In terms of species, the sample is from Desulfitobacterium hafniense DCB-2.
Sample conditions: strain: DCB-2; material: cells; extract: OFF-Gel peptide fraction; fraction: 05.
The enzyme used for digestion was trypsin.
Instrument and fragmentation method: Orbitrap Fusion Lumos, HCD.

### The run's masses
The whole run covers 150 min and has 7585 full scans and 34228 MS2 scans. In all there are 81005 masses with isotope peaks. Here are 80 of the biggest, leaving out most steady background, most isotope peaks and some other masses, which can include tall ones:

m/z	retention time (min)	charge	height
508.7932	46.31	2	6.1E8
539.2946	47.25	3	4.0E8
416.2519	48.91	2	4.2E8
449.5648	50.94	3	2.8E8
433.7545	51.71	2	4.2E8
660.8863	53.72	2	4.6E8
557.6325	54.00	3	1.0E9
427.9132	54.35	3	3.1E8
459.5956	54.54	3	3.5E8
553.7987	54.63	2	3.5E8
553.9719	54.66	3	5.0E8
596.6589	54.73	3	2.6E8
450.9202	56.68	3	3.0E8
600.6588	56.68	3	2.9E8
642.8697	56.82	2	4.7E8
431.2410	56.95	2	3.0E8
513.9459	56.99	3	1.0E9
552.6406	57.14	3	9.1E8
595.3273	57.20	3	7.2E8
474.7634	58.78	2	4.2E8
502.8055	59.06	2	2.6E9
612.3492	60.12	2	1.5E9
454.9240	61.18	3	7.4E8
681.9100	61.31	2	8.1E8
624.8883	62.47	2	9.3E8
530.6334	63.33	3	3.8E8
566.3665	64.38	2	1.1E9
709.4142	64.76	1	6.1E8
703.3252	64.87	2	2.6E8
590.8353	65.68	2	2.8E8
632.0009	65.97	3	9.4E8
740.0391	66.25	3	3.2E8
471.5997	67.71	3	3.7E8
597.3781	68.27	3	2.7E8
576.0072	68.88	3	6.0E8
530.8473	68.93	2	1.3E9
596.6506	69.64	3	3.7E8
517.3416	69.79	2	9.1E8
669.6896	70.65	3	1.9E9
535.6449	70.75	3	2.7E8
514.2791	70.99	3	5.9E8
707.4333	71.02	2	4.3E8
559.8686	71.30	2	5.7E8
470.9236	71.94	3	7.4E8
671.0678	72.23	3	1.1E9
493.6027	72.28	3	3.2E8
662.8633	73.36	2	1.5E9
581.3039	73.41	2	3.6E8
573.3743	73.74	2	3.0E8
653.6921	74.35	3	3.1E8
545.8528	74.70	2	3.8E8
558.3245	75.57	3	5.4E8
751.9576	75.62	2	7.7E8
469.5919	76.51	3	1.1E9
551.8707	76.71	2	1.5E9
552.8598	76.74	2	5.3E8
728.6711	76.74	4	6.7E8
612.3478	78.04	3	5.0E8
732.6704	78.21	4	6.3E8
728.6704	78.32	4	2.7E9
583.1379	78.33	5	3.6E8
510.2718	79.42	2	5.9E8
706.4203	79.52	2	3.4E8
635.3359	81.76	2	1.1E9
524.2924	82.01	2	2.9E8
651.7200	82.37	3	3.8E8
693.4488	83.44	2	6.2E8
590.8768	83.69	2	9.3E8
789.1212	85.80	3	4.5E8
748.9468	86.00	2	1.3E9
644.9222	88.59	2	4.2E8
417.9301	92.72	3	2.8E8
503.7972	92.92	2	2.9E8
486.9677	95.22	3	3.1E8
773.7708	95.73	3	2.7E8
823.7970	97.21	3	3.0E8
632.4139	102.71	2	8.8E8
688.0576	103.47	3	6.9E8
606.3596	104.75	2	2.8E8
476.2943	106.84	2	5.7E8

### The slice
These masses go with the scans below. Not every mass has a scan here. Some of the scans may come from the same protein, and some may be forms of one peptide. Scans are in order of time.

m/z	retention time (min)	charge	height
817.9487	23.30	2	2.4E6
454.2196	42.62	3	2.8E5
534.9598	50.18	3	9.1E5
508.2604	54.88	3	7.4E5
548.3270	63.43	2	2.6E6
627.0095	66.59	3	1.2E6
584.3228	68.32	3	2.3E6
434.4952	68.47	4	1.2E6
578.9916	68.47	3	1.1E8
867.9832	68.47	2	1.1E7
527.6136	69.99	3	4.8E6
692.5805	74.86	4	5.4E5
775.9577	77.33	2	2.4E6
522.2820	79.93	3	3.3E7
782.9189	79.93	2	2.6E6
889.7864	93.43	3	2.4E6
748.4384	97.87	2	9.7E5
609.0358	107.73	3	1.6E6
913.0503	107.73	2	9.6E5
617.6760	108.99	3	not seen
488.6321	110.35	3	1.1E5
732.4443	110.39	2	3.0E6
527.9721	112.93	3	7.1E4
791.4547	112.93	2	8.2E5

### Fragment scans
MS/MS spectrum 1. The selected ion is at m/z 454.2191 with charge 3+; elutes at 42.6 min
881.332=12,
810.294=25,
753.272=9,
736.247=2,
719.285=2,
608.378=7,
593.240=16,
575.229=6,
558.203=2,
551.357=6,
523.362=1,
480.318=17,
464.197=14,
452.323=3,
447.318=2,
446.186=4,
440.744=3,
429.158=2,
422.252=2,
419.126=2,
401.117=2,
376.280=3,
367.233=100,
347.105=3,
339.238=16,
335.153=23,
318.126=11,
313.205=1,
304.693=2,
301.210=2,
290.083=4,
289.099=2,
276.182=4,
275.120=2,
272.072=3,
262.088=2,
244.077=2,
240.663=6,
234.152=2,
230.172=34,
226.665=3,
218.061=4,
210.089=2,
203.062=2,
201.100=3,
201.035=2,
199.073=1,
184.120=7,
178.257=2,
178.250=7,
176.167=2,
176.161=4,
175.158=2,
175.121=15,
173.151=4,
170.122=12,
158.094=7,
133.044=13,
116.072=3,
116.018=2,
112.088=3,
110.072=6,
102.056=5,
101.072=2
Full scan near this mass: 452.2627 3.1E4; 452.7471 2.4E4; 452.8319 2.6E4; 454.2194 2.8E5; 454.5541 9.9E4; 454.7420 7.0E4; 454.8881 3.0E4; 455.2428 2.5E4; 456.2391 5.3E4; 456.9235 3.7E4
Peak labels: 102.056 (imm(E)), 110.072 (imm(H)), 112.088 (imm(R-NH3)), 133.044 (imm(C(cam))), 158.094 (y1-NH3+), 175.121 (y1+), 184.120 (b1++), 218.061 (int GC(cam)), 230.172 (cleaved tag), 240.663 (b2++), 262.088 (int C(cam)E-CO), 272.072 (int C(cam)E-H2O), 276.182 (b3++), 289.099 (int AGC(cam)), 290.083 (int C(cam)E), 304.693 (b4++), 318.126 (y2-NH3+), 335.153 (y2+), 339.238 (a1+), 347.105 (int GC(cam)E), 367.233 (b1+), 401.117 (int C(cam)EE-H2O), 419.126 (int C(cam)EE), 446.186 (y3-H2O+), 452.323 (a2+), 464.197 (y3+), 480.318 (b2+), 523.362 (a3+), 551.357 (b3+), 575.229 (y4-H2O+), 593.240 (y4+), 608.378 (b4+), 736.247 (y5-NH3+), 753.272 (y5+), 810.294 (y6+), 881.332 (y7+)
ID: (tmt)-HLAGC(cam)EEC(cam)R (firm)

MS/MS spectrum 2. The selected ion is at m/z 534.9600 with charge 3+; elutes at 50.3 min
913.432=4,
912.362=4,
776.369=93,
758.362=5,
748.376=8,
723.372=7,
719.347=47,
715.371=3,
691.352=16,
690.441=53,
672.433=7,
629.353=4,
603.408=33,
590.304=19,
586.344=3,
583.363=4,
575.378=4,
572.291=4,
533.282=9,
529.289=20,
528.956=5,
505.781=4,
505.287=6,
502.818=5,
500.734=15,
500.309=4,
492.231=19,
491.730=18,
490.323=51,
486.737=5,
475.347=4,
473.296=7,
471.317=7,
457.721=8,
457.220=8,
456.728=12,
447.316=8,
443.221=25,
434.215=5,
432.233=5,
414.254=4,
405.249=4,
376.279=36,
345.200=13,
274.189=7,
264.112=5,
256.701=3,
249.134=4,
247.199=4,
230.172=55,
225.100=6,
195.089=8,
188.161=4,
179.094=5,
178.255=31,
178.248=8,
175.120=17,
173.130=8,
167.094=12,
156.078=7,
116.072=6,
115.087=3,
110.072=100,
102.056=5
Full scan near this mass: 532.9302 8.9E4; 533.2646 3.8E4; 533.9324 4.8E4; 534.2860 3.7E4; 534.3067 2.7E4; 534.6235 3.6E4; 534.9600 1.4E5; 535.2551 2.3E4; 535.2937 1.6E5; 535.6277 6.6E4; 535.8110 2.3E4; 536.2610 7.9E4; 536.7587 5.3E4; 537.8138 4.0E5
Peak labels: 102.056 (imm(E)), 110.072 (imm(H)), 167.094 (int GH-CO), 195.089 (int GH), 225.100 (int HS), 230.172 (cleaved tag), 345.200 (b1+), 376.279 (y1+), 405.249 (y5-H2O++), 414.254 (y5++), 432.233 (b2+), 457.220 (b7++), 457.721 (b7++ isotope), 473.296 (y2-NH3+), 490.323 (y2+), 491.730 (b8-H2O++), 492.231 (b8-H2O++ isotope), 500.734 (b8++), 505.287 (a3+), 528.956 (parent-H2O+++), 529.289 (parent-NH3+++), 533.282 (b3+), 572.291 (b4-H2O+), 590.304 (b4+), 603.408 (y3+), 672.433 (y4-H2O+), 690.441 (y4+), 691.352 (a5+), 719.347 (b5+), 748.376 (a6+), 758.362 (b6-H2O+), 776.369 (b6+), 913.432 (b7+)
ID: (tmt)-DSTGEGHSLNK(tmt) (firm)

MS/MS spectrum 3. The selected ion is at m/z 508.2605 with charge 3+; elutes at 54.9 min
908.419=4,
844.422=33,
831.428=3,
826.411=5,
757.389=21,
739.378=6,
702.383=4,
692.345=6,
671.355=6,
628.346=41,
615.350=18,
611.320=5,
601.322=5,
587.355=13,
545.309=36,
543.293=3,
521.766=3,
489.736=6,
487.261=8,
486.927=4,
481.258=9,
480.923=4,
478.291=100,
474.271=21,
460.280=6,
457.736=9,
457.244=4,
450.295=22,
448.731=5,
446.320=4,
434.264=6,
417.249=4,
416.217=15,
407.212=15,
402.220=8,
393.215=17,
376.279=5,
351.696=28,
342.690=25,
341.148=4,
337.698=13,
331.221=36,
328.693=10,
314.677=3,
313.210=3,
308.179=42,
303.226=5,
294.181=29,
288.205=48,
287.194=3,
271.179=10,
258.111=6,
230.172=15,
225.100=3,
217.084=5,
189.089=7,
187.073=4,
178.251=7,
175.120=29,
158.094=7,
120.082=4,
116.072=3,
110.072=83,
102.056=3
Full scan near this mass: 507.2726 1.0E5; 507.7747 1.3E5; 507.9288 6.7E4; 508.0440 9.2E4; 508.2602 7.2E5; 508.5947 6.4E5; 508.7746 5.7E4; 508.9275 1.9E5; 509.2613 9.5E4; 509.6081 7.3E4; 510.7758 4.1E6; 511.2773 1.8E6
Peak labels: 102.056 (imm(E)), 110.072 (imm(H)), 120.082 (imm(F)), 158.094 (y1-NH3+), 175.120 (y1+), 187.073 (int GE), 189.089 (int SE-CO), 217.084 (int SE), 225.100 (int HS), 230.172 (cleaved tag), 258.111 (int AGE), 271.179 (y2-NH3+), 288.205 (y2+), 303.226 (a1+), 308.179 (b3++), 331.221 (b1+), 342.690 (b4-H2O++), 351.696 (b4++), 407.212 (b5-H2O++), 416.217 (b5++), 417.249 (y3+), 450.295 (a2+), 457.244 (y4-NH3+), 460.280 (b2-H2O+), 474.271 (y4+), 478.291 (b2+), 486.927 (parent-CH4SO+++), 489.736 (b6++), 545.309 (y5+), 587.355 (a3+), 615.350 (b3+), 628.346 (y6-CH4SO+), 692.345 (y6+), 702.383 (b4+), 757.389 (y7-CH4SO+), 831.428 (b5+), 844.422 (y8-CH4SO+), 908.419 (y8+)
ID: (tmt)-TFHSEM(ox)AGEIR (firm)

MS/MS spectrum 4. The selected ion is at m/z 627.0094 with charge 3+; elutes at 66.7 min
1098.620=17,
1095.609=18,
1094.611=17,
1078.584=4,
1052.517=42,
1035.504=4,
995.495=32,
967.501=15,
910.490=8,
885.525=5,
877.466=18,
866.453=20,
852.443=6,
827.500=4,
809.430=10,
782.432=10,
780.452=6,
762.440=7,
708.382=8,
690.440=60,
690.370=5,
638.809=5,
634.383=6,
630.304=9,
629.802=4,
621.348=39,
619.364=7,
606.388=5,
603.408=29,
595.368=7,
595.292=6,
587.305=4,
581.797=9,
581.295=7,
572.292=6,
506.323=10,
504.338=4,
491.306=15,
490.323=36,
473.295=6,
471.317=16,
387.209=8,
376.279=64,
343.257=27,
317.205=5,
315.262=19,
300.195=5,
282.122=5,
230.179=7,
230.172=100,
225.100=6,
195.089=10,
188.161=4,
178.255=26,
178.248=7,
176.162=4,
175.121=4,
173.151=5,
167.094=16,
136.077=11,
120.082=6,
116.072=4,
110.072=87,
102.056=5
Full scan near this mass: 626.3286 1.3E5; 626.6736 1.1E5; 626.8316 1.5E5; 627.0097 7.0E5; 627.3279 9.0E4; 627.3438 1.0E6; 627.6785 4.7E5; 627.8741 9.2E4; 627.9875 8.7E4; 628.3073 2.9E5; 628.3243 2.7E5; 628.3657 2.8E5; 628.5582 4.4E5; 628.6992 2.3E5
Compared with scan 2, the neutral mass is about 276.15 Da heavier. The peaks in common include that scan's y1+, y2+, y3+ and y4+. Shifted by that mass: that scan's b1+ to 621.348 (b3+ here), b2+ to 708.382 (b4+ here), b3+ to 809.430 (b5+ here), b4+ to 866.453 (b6+ here), b5+ to 995.495 (b7+ here).
Peak labels: 102.056 (imm(E)), 110.072 (imm(H)), 136.077 (imm(Y)), 167.094 (int GH-CO), 195.089 (int GH), 225.100 (int HS), 230.172 (cleaved tag), 282.122 (int GHS), 315.262 (a1+), 343.257 (b1+), 376.279 (y1+), 473.295 (y2-NH3+), 490.323 (y2+), 506.323 (b2+), 595.292 (b9++), 603.408 (y3+), 621.348 (b3+), 629.802 (b10-H2O++), 638.809 (b10++), 690.370 (b4-H2O+), 690.440 (y4+), 708.382 (b4+), 809.430 (b5+), 827.500 (y5+), 866.453 (b6+), 967.501 (a7+), 995.495 (b7+), 1052.517 (b8+)
ID: (tmt)-IYDSTGEGHSLNK(tmt) (firm)

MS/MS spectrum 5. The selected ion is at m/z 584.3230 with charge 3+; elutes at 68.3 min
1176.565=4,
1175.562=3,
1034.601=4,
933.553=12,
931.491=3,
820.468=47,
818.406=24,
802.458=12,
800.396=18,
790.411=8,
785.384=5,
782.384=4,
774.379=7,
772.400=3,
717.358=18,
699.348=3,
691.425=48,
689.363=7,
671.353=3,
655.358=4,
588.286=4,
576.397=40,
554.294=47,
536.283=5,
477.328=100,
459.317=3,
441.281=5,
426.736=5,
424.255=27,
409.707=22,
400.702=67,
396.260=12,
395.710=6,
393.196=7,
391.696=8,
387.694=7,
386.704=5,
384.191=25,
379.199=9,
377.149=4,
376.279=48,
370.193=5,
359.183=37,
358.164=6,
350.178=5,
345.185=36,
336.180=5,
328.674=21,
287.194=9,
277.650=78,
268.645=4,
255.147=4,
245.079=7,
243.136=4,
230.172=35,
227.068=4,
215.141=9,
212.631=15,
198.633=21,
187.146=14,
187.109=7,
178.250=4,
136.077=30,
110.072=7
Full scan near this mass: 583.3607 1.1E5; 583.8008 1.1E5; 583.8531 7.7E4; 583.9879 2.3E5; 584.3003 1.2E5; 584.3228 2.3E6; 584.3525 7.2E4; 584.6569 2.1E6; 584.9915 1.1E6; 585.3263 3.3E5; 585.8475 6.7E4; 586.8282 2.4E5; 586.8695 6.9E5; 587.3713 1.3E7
Peak labels: nothing assigned
ID: no confident match

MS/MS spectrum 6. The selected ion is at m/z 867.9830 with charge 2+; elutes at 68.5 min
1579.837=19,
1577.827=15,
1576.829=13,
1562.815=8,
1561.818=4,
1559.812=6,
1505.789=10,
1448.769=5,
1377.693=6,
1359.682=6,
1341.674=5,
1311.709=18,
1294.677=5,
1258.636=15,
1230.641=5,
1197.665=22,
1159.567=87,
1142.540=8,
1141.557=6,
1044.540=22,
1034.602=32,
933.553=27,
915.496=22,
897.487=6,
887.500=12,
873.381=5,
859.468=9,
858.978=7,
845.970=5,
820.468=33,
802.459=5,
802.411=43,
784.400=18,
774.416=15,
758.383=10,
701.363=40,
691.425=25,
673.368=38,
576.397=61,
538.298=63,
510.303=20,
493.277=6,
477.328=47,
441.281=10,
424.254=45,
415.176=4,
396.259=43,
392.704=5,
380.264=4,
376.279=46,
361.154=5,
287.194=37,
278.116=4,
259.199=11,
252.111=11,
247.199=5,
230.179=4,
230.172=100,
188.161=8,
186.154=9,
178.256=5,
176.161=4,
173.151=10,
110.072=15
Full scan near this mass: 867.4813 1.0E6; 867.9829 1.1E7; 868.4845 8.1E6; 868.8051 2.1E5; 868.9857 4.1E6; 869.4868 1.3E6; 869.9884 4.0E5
Peak labels: 110.072 (imm(H)), 230.172 (cleaved tag), 252.111 (int HN), 259.199 (a1+), 278.116 (int NY), 287.194 (b1+), 376.279 (y1+), 392.704 (b5-H2O++), 396.259 (a2+), 415.176 (int HNY), 424.254 (b2+), 477.328 (y2+), 510.303 (a3+), 538.298 (b3+), 576.397 (y3+), 673.368 (a4+), 691.425 (y4+), 701.363 (b4+), 774.416 (a5+), 784.400 (b5-H2O+), 802.411 (b5+), 802.459 (y5-H2O+), 820.468 (y5+), 858.978 (parent-H2O++), 859.468 (parent-NH3++), 887.500 (a6+), 897.487 (b6-H2O+), 915.496 (b6+), 933.553 (y6+), 1034.602 (y7+), 1044.540 (b7+), 1141.557 (b8-H2O+), 1142.540 (b8-NH3+), 1159.567 (b8+), 1197.665 (y8+), 1230.641 (a9+), 1258.636 (b9+), 1294.677 (y9-NH3+), 1311.709 (y9+), 1341.674 (b10-H2O+), 1359.682 (b10+), 1448.769 (y10+)
ID: (tmt)-GHNYTIEDVTK(tmt) (firm)

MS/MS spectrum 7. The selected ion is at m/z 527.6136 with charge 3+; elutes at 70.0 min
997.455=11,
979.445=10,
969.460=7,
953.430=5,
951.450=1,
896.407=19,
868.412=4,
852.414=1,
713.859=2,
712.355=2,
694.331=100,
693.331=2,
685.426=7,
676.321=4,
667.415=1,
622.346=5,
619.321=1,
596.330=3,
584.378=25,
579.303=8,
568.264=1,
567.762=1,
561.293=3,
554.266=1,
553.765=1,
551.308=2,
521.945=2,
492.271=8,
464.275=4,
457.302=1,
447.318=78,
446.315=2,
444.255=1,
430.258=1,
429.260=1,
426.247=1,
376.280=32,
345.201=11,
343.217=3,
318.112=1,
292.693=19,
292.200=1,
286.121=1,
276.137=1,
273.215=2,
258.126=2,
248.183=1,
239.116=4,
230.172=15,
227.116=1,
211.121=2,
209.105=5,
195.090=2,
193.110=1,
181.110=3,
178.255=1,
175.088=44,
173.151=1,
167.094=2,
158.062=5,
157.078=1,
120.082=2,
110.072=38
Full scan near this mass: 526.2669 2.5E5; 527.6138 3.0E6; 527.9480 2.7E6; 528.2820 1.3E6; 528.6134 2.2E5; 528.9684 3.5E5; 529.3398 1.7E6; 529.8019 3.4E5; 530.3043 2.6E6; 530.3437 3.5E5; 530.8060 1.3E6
Peak labels: 110.072 (imm(H)), 120.082 (imm(F)), 181.110 (int HA-CO), 209.105 (int HA), 211.121 (int TH-CO), 230.172 (cleaved tag), 239.116 (int TH), 292.693 (y3++), 318.112 (int DW(ox)), 343.217 (y4++), 345.201 (b1+), 376.280 (y1+), 444.255 (y5++), 447.318 (y2+), 464.275 (a2+), 492.271 (b2+), 551.308 (a3+), 561.293 (b3-H2O+), 567.762 (b7++), 568.264 (b7++ isotope), 579.303 (b3+), 584.378 (y3+), 667.415 (y4-H2O+), 676.321 (b4-H2O+), 685.426 (y4+), 694.331 (b4+), 868.412 (a5+), 896.407 (b5+), 969.460 (a6+), 979.445 (b6-H2O+), 997.455 (b6+)
ID: (tmt)-DFSDW(ox)THAK(tmt) (good)

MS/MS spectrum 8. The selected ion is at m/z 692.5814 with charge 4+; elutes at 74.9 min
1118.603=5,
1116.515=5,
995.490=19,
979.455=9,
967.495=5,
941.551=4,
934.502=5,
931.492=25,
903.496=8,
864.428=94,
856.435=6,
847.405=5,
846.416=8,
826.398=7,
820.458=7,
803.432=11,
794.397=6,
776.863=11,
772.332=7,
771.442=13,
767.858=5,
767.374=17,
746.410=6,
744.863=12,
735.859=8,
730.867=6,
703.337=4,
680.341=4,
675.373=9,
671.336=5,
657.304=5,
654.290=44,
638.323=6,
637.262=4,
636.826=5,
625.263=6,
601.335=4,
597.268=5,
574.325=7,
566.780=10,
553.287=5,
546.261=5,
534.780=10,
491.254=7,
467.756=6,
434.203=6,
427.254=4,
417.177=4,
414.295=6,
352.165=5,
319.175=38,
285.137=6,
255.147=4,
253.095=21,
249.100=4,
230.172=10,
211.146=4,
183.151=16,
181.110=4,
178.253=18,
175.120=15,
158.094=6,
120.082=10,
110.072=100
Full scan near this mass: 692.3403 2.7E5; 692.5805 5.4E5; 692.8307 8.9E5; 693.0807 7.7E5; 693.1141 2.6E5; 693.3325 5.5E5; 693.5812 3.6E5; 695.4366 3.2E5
Peak labels: 110.072 (imm(H)), 120.082 (imm(F)), 158.094 (y1-NH3+), 175.120 (y1+), 183.151 (int PI-CO), 211.146 (int PI), 230.172 (cleaved tag), 253.095 (int HD), 285.137 (int HF), 319.175 (y3+), 352.165 (int VHD), 417.177 (y4-NH3+), 427.254 (b3-CH4SO+), 434.203 (y4+), 491.254 (b3+), 546.261 (int PIGYD), 566.780 (b9++), 574.325 (b4-CH4SO+), 597.268 (y5+), 637.262 (y6-NH3+), 638.323 (b4+), 654.290 (y6+), 675.373 (b5-CH4SO+), 703.337 (b12-H2O++), 746.410 (b6-CH4SO+), 767.374 (y7+), 767.858 (b13-H2O++), 776.863 (b13++), 803.432 (b7-CH4SO+), 826.398 (b14++), 846.416 (y8-H2O+), 847.405 (y8-NH3+), 864.428 (y8+), 931.492 (b8-CH4SO+), 967.495 (a8+), 979.455 (y9+), 995.490 (b8+), 1116.515 (y10+)
ID: (tmt)-GM(ox)GFTAGQHFGSEVHDPIGYDSGR (firm)

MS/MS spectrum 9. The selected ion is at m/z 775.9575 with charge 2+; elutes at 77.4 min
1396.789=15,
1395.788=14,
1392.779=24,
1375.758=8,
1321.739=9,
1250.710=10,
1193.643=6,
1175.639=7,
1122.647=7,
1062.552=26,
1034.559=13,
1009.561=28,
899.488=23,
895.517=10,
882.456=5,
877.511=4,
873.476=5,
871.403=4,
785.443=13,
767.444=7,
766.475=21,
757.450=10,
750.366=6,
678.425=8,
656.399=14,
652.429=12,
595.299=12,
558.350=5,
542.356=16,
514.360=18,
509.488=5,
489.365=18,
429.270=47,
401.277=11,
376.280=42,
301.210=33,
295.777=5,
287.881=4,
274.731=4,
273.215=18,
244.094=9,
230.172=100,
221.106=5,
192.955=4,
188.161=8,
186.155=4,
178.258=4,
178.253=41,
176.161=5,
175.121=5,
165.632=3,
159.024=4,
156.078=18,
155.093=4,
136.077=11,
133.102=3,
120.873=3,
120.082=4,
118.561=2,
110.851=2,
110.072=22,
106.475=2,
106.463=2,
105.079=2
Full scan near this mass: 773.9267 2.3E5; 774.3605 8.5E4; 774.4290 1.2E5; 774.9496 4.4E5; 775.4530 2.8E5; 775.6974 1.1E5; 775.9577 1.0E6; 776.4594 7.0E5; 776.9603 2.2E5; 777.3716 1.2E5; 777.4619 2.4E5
Peak labels: 136.077 (imm(Y)), 230.172 (cleaved tag), 244.094 (int NE), 273.215 (a1+), 301.210 (b1+), 376.280 (y1+), 401.277 (a2+), 429.270 (b2+), 489.365 (y2+), 514.360 (a3+), 542.356 (b3+), 652.429 (y3+), 656.399 (b4+), 757.450 (a5+), 766.475 (y4+), 767.444 (parent-NH3++), 785.443 (b5+), 877.511 (y5-H2O+), 882.456 (b6-NH3+), 895.517 (y5+), 899.488 (b6+), 1009.561 (y6+), 1034.559 (a7+), 1062.552 (b7+), 1122.647 (y7+), 1175.639 (b8+), 1250.710 (y8+)
ID: (tmt)-AQINENYLK(tmt) (firm)

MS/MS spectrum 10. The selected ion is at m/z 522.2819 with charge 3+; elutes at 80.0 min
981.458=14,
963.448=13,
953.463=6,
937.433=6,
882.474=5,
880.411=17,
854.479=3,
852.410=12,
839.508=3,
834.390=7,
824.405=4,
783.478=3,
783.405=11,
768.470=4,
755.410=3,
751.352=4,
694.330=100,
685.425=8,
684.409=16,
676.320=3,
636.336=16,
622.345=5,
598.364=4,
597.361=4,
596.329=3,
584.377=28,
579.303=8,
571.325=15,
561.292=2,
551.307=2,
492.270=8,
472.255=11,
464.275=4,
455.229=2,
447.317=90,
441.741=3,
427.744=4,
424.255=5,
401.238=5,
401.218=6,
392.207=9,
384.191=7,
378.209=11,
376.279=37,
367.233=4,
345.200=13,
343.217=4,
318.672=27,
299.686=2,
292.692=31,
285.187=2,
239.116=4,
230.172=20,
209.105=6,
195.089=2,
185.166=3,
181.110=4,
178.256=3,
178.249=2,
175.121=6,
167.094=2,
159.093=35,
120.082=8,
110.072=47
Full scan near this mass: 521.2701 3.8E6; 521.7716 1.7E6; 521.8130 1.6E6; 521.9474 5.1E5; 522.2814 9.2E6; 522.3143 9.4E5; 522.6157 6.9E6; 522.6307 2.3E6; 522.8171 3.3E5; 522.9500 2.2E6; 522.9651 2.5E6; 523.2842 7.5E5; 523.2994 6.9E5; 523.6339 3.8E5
Compared with scan 7, this peptide measures about 16.00 Da lighter. The peaks in common include scan 7's b3+, b4+, y1+, y2+, y3+, y3++, y4+ and y4++. Moved by the same mass: scan 7's b5+ to 880.411, b6+ to 981.458.
Peak labels: 110.072 (imm(H)), 120.082 (imm(F)), 159.093 (imm(W)), 181.110 (int HA-CO), 209.105 (int HA), 230.172 (cleaved tag), 239.116 (int TH), 292.692 (y3++), 343.217 (y4++), 345.200 (b1+), 376.279 (y1+), 427.744 (y5-NH3++), 447.317 (y2+), 464.275 (a2+), 492.270 (b2+), 551.307 (a3+), 561.292 (b3-H2O+), 579.303 (b3+), 584.377 (y3+), 676.320 (b4-H2O+), 685.425 (y4+), 694.330 (b4+), 854.479 (y5-NH3+), 880.411 (b5+), 953.463 (a6+), 963.448 (b6-H2O+), 981.458 (b6+)
ID: (tmt)-DFSDWTHAK(tmt) (firm)
Probably mixed in: (tmt)-HGPDFVLVAPER, charge 3, m/z 522.63; its peaks: 175.121 (y1+), 401.218 (y3+), 424.255 (b2+), 472.255 (y4+), 571.325 (y5+), 636.336 (b4+), 684.409 (y6+), 783.405 (b5+), 783.478 (y7+), 882.474 (b6+)

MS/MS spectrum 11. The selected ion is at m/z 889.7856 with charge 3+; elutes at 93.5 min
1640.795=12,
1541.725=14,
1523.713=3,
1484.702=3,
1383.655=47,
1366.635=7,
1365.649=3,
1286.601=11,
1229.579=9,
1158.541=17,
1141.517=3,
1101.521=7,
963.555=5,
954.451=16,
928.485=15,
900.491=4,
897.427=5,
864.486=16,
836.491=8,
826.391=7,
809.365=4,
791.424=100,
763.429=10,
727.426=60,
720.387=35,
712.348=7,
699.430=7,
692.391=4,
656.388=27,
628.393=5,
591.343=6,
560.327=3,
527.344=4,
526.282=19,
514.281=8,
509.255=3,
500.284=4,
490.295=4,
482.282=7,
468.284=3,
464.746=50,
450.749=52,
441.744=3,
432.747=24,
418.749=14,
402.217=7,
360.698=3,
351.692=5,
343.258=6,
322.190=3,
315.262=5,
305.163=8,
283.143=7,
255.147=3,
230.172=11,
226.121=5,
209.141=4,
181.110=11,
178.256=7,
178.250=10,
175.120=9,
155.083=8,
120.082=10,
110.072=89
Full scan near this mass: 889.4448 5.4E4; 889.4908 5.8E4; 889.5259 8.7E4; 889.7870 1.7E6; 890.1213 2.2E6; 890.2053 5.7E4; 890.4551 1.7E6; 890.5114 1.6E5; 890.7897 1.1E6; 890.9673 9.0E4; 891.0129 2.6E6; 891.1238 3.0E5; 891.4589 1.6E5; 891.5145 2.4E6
Peak labels: 110.072 (imm(H)), 120.082 (imm(F)), 155.083 (int PG), 175.120 (y1+), 226.121 (int PGA), 230.172 (cleaved tag), 283.143 (int PGAG), 305.163 (y2-NH3+), 315.262 (a1+), 322.190 (y2+), 343.258 (b1+), 464.746 (b6++), 490.295 (b2+), 509.255 (y4-NH3+), 514.281 (b7++), 526.282 (y4+), 527.344 (b3-CH4SO+), 591.343 (b3+), 656.388 (b4-CH4SO+), 692.391 (a4+), 712.348 (y6+), 720.387 (b4+), 727.426 (b5-CH4SO+), 763.429 (a5+), 791.424 (b5+), 809.365 (y7-NH3+), 826.391 (y7+), 864.486 (b6-CH4SO+), 897.427 (y8+), 900.491 (a6+), 928.485 (b6+), 954.451 (y9+), 963.555 (b7-CH4SO+), 1101.521 (y10+), 1141.517 (y11-NH3+), 1158.541 (y11+), 1229.579 (y12+), 1286.601 (y13+), 1365.649 (y14-H2O+), 1366.635 (y14-NH3+), 1383.655 (y14+), 1484.702 (y15+), 1523.713 (y16-H2O+), 1541.725 (y16+), 1640.795 (y17+)
ID: (tmt)-LM(ox)TEAHVVGTPGAGFGANGEGFFR (firm)

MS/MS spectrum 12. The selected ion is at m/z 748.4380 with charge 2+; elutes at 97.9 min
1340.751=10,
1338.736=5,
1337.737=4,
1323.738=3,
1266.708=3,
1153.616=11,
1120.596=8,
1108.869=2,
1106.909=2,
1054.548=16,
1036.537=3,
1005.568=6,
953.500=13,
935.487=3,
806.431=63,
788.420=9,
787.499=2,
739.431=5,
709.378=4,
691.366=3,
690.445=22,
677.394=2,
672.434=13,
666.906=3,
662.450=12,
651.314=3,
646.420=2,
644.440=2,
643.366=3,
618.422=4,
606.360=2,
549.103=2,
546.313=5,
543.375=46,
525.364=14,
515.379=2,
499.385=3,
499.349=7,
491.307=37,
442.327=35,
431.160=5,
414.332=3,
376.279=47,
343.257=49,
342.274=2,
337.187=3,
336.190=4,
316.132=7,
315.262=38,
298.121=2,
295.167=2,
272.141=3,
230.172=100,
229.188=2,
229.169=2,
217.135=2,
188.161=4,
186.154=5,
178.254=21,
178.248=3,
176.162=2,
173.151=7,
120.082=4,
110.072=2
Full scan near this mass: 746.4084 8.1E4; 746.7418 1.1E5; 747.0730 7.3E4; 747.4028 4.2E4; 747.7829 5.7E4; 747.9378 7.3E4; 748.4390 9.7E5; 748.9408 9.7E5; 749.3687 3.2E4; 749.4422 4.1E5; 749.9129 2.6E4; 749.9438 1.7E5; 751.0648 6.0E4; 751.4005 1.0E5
Peak labels: 120.082 (imm(F)), 230.172 (cleaved tag), 315.262 (a1+), 316.132 (int PW(diox)), 343.257 (b1+), 376.279 (y1+), 414.332 (a2+), 431.160 (int PW(diox)D), 442.327 (b2+), 491.307 (y2+), 515.379 (a3+), 525.364 (b3-H2O+), 543.375 (b3+), 662.450 (a4+), 672.434 (b4-H2O+), 690.445 (b4+), 691.366 (y3-H2O+), 709.378 (y3+), 739.431 (parent-H2O++), 787.499 (b5+), 788.420 (y4-H2O+), 806.431 (y4+), 935.487 (y5-H2O+), 953.500 (y5+), 1005.568 (b6+), 1036.537 (y6-H2O+), 1054.548 (y6+), 1120.596 (b7+), 1153.616 (y7+)
ID: (tmt)-IVTFPW(diox)DK(tmt) (good)

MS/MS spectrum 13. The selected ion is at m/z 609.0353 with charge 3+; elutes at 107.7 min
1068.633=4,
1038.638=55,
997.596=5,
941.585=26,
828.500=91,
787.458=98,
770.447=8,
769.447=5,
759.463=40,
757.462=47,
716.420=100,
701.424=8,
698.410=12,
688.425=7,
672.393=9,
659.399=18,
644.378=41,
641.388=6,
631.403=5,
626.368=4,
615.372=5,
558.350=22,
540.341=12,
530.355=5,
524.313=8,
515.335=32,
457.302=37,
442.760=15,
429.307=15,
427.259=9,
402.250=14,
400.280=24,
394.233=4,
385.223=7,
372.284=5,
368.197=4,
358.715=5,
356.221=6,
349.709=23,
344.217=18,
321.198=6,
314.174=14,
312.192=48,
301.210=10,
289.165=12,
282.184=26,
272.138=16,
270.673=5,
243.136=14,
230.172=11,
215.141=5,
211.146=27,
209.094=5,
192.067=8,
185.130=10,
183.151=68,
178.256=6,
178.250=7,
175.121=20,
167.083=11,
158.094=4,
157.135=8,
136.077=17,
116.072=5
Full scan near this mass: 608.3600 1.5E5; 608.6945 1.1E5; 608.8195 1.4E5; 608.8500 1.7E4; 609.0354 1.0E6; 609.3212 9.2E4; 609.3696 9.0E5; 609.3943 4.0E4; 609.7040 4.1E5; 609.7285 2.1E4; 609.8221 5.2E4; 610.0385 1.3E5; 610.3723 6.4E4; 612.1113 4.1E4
Peak labels: 157.135 (int IA-CO), 158.094 (y1-NH3+), 175.121 (y1+), 183.151 (int PI-CO), 185.130 (int IA), 211.146 (int PI), 215.141 (int LT), 230.172 (cleaved tag), 243.136 (int LE), 272.138 (y2-NH3+), 282.184 (int API), 289.165 (y2+), 314.174 (int ALE), 344.217 (b2+), 356.221 (int LEI), 385.223 (y3-NH3+), 402.250 (y3+), 427.259 (int IALE), 429.307 (a3+), 457.302 (b3+), 515.335 (y4+), 524.313 (int PIALE), 530.355 (a4+), 540.341 (b4-H2O+), 558.350 (b4+), 626.368 (y5-H2O+), 631.403 (a5+), 641.388 (b5-H2O+), 644.378 (y5+), 659.399 (b5+), 688.425 (a6+), 698.410 (b6-H2O+), 716.420 (b6+), 757.462 (y6+), 759.463 (a7+), 769.447 (b7-H2O+), 787.458 (b7+), 828.500 (y7+), 941.585 (y8+), 997.596 (b9+), 1038.638 (y9+), 1068.633 (b10+)
ID: (tmt)-GGLTTGAPIALEIINR (firm)

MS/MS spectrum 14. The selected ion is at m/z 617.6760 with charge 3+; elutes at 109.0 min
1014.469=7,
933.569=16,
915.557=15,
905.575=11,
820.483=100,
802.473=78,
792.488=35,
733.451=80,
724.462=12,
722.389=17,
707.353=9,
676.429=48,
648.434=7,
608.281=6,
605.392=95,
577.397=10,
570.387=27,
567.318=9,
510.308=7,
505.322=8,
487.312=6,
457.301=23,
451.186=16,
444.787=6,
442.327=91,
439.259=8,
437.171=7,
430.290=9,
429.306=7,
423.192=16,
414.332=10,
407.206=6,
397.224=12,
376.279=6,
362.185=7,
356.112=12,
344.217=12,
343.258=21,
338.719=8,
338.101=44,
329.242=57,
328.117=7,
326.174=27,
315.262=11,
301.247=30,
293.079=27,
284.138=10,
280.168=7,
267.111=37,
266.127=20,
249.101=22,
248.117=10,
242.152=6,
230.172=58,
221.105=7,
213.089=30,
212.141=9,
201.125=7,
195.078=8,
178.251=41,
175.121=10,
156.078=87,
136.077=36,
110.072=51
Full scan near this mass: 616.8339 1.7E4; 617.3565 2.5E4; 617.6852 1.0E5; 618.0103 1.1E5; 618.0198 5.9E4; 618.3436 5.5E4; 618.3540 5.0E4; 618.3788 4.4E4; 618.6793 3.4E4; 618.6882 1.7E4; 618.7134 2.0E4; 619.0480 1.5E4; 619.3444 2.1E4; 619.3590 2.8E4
Peak labels: 136.077 (imm(Y)), 175.121 (y1+), 230.172 (cleaved tag), 344.217 (b1+), 429.306 (a2+), 457.301 (b2+), 570.387 (b3+), 608.281 (y4+), 707.353 (y5+), 724.462 (b5+), 1014.469 (y8+)
ID: (tmt)-NLLPGLGSYVQW(kyn)DR (tentative)

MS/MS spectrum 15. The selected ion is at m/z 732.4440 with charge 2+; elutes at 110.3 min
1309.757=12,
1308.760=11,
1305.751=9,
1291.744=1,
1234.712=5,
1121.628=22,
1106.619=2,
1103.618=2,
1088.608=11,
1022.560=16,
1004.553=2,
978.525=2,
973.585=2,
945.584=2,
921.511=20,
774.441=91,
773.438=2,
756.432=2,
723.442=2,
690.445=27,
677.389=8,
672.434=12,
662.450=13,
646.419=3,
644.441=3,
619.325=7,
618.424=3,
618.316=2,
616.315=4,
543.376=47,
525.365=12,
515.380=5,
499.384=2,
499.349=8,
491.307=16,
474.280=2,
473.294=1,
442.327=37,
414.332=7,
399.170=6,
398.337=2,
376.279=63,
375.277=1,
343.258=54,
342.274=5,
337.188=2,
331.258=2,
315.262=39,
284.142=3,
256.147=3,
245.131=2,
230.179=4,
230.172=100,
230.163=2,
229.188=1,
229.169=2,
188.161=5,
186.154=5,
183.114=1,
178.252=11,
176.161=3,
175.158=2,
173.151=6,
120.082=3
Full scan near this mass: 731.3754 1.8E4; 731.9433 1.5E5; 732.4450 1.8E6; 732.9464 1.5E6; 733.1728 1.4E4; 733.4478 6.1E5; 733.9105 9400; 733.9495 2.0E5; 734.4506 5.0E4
Compared with scan 12, this peptide measures about 31.99 Da lighter. Recurring here: scan 12's b1+, b2+, b3+, b4+, y1+ and y2+. Shifted by that mass: scan 12's b6+ to 973.585, b7+ to 1088.608, y3+ to 677.389, y4+ to 774.441, y5+ to 921.511.
Peak labels: 120.082 (imm(F)), 230.172 (cleaved tag), 245.131 (int FP), 256.147 (int PW-CO), 284.142 (int PW), 315.262 (a1+), 343.258 (b1+), 376.279 (y1+), 399.170 (int PWD), 414.332 (a2+), 442.327 (b2+), 473.294 (y2-H2O+), 474.280 (y2-NH3+), 491.307 (y2+), 515.380 (a3+), 525.365 (b3-H2O+), 543.376 (b3+), 662.450 (a4+), 672.434 (b4-H2O+), 677.389 (y3+), 690.445 (b4+), 723.442 (parent-H2O++), 756.432 (y4-H2O+), 774.441 (y4+), 921.511 (y5+), 945.584 (a6+), 973.585 (b6+), 1004.553 (y6-H2O+), 1022.560 (y6+), 1088.608 (b7+), 1103.618 (y7-H2O+), 1121.628 (y7+)
ID: (tmt)-IVTFPWDK(tmt) (firm)

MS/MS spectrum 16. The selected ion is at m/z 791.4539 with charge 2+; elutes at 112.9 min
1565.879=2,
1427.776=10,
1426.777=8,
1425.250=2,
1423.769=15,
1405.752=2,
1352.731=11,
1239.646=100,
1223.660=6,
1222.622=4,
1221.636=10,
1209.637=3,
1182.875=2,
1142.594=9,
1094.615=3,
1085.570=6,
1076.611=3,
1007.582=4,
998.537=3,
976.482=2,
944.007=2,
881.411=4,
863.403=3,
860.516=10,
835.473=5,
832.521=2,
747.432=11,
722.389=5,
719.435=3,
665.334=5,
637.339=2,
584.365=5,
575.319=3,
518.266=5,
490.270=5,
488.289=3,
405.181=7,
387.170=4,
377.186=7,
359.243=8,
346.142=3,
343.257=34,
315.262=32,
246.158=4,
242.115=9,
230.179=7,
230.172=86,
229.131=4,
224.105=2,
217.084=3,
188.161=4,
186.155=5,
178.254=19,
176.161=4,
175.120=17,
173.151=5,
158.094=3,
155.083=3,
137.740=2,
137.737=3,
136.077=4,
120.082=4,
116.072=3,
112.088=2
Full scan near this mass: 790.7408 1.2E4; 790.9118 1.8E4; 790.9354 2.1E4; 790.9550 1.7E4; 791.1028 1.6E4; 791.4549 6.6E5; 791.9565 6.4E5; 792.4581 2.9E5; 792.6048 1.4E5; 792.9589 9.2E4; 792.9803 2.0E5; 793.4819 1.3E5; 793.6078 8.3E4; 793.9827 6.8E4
Peak labels: 112.088 (imm(R-NH3)), 120.082 (imm(F)), 136.077 (imm(Y)), 155.083 (int PG), 158.094 (y1-NH3+), 175.120 (y1+), 217.084 (int SE), 224.105 (int PGS-H2O), 229.131 (y2-NH3+), 230.172 (cleaved tag), 242.115 (int PGS), 246.158 (y2+), 315.262 (a1+), 343.257 (b1+), 359.243 (y3+), 405.181 (int PGSY), 488.289 (y4+), 518.266 (int PGSYL), 575.319 (y5+), 584.365 (b4+), 665.334 (int PGSYLF), 719.435 (a5+), 722.389 (y6+), 747.432 (b5+), 832.521 (a6+), 835.473 (y7+), 860.516 (b6+), 998.537 (y8+), 1007.582 (b7+), 1076.611 (b8-H2O+), 1085.570 (y9+), 1094.615 (b8+), 1142.594 (y10+), 1221.636 (y11-H2O+), 1222.622 (y11-NH3+), 1223.660 (b9+), 1239.646 (y11+)
ID: (tmt)-LPGSYLFSEIAR (firm)

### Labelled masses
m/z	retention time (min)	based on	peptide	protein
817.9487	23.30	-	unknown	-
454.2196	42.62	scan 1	(tmt)-HLAGC(cam)EEC(cam)R	Anti-sigma-W factor RsiW (B8FPC6)
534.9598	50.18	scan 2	(tmt)-DSTGEGHSLNK(tmt)	dapL
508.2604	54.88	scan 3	(tmt)-TFHSEM(ox)AGEIR	Anti-sigma-W factor RsiW (B8FPC6)
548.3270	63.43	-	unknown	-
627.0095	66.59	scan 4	(tmt)-IYDSTGEGHSLNK(tmt)	dapL
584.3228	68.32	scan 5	unknown	-
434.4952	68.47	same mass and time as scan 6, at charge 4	(tmt)-GHNYTIEDVTK(tmt)	nitrite reductase (cytochrome; ammonia-forming) (B8FUH1)
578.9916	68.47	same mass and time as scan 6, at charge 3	(tmt)-GHNYTIEDVTK(tmt)	nitrite reductase (cytochrome; ammonia-forming) (B8FUH1)
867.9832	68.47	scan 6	(tmt)-GHNYTIEDVTK(tmt)	nitrite reductase (cytochrome; ammonia-forming) (B8FUH1)
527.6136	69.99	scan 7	(tmt)-DFSDW(ox)THAK(tmt)	nitrite reductase (cytochrome; ammonia-forming) (B8FUH1)
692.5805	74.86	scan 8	(tmt)-GM(ox)GFTAGQHFGSEVHDPIGYDSGR	aroC
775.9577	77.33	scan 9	(tmt)-AQINENYLK(tmt)	dapL
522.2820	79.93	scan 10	(tmt)-DFSDWTHAK(tmt)	nitrite reductase (cytochrome; ammonia-forming) (B8FUH1)
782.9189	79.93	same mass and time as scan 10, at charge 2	(tmt)-DFSDWTHAK(tmt)	nitrite reductase (cytochrome; ammonia-forming) (B8FUH1)
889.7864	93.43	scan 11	(tmt)-LM(ox)TEAHVVGTPGAGFGANGEGFFR	dapL
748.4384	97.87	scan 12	(tmt)-IVTFPW(diox)DK(tmt)	nitrite reductase (cytochrome; ammonia-forming) (B8FUH1)
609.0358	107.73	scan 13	(tmt)-GGLTTGAPIALEIINR	aroC
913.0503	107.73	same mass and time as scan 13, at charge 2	(tmt)-GGLTTGAPIALEIINR	aroC
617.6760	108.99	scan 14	(tmt)-NLLPGLGSYVQW(kyn)DR (only a guess)	aroC, if the peptide is right
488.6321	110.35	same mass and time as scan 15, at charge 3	(tmt)-IVTFPWDK(tmt)	nitrite reductase (cytochrome; ammonia-forming) (B8FUH1)
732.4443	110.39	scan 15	(tmt)-IVTFPWDK(tmt)	nitrite reductase (cytochrome; ammonia-forming) (B8FUH1)
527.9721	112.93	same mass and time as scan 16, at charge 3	(tmt)-LPGSYLFSEIAR	dapL
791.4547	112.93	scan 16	(tmt)-LPGSYLFSEIAR	dapL

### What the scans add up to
- Scans 1 and 3: 2 peptides of Anti-sigma-W factor RsiW (Dhaf_1602, B8FPC6). These scans cover residues 29-48 of its 202 residues.
- Scans 2, 4, 9, 11 and 16: 5 peptides of LL-diaminopimelate aminotransferase (dapL, Q18T09). These scans cover residues 2-22, 270-282 and 366-389 of its 411 residues.
- Scans 6, 7, 10, 12 and 15: 3 peptides of nitrite reductase (cytochrome; ammonia-forming) (Dhaf_4234, B8FUH1). These scans cover residues 91-101, 207-214 and 229-237 of its 434 residues.
- Scans 8 and 13: 2 peptides of Chorismate synthase (aroC, B8FQ92). These scans cover residues 64-79 and 253-276 of its 382 residues. Scan 14 may belong here too.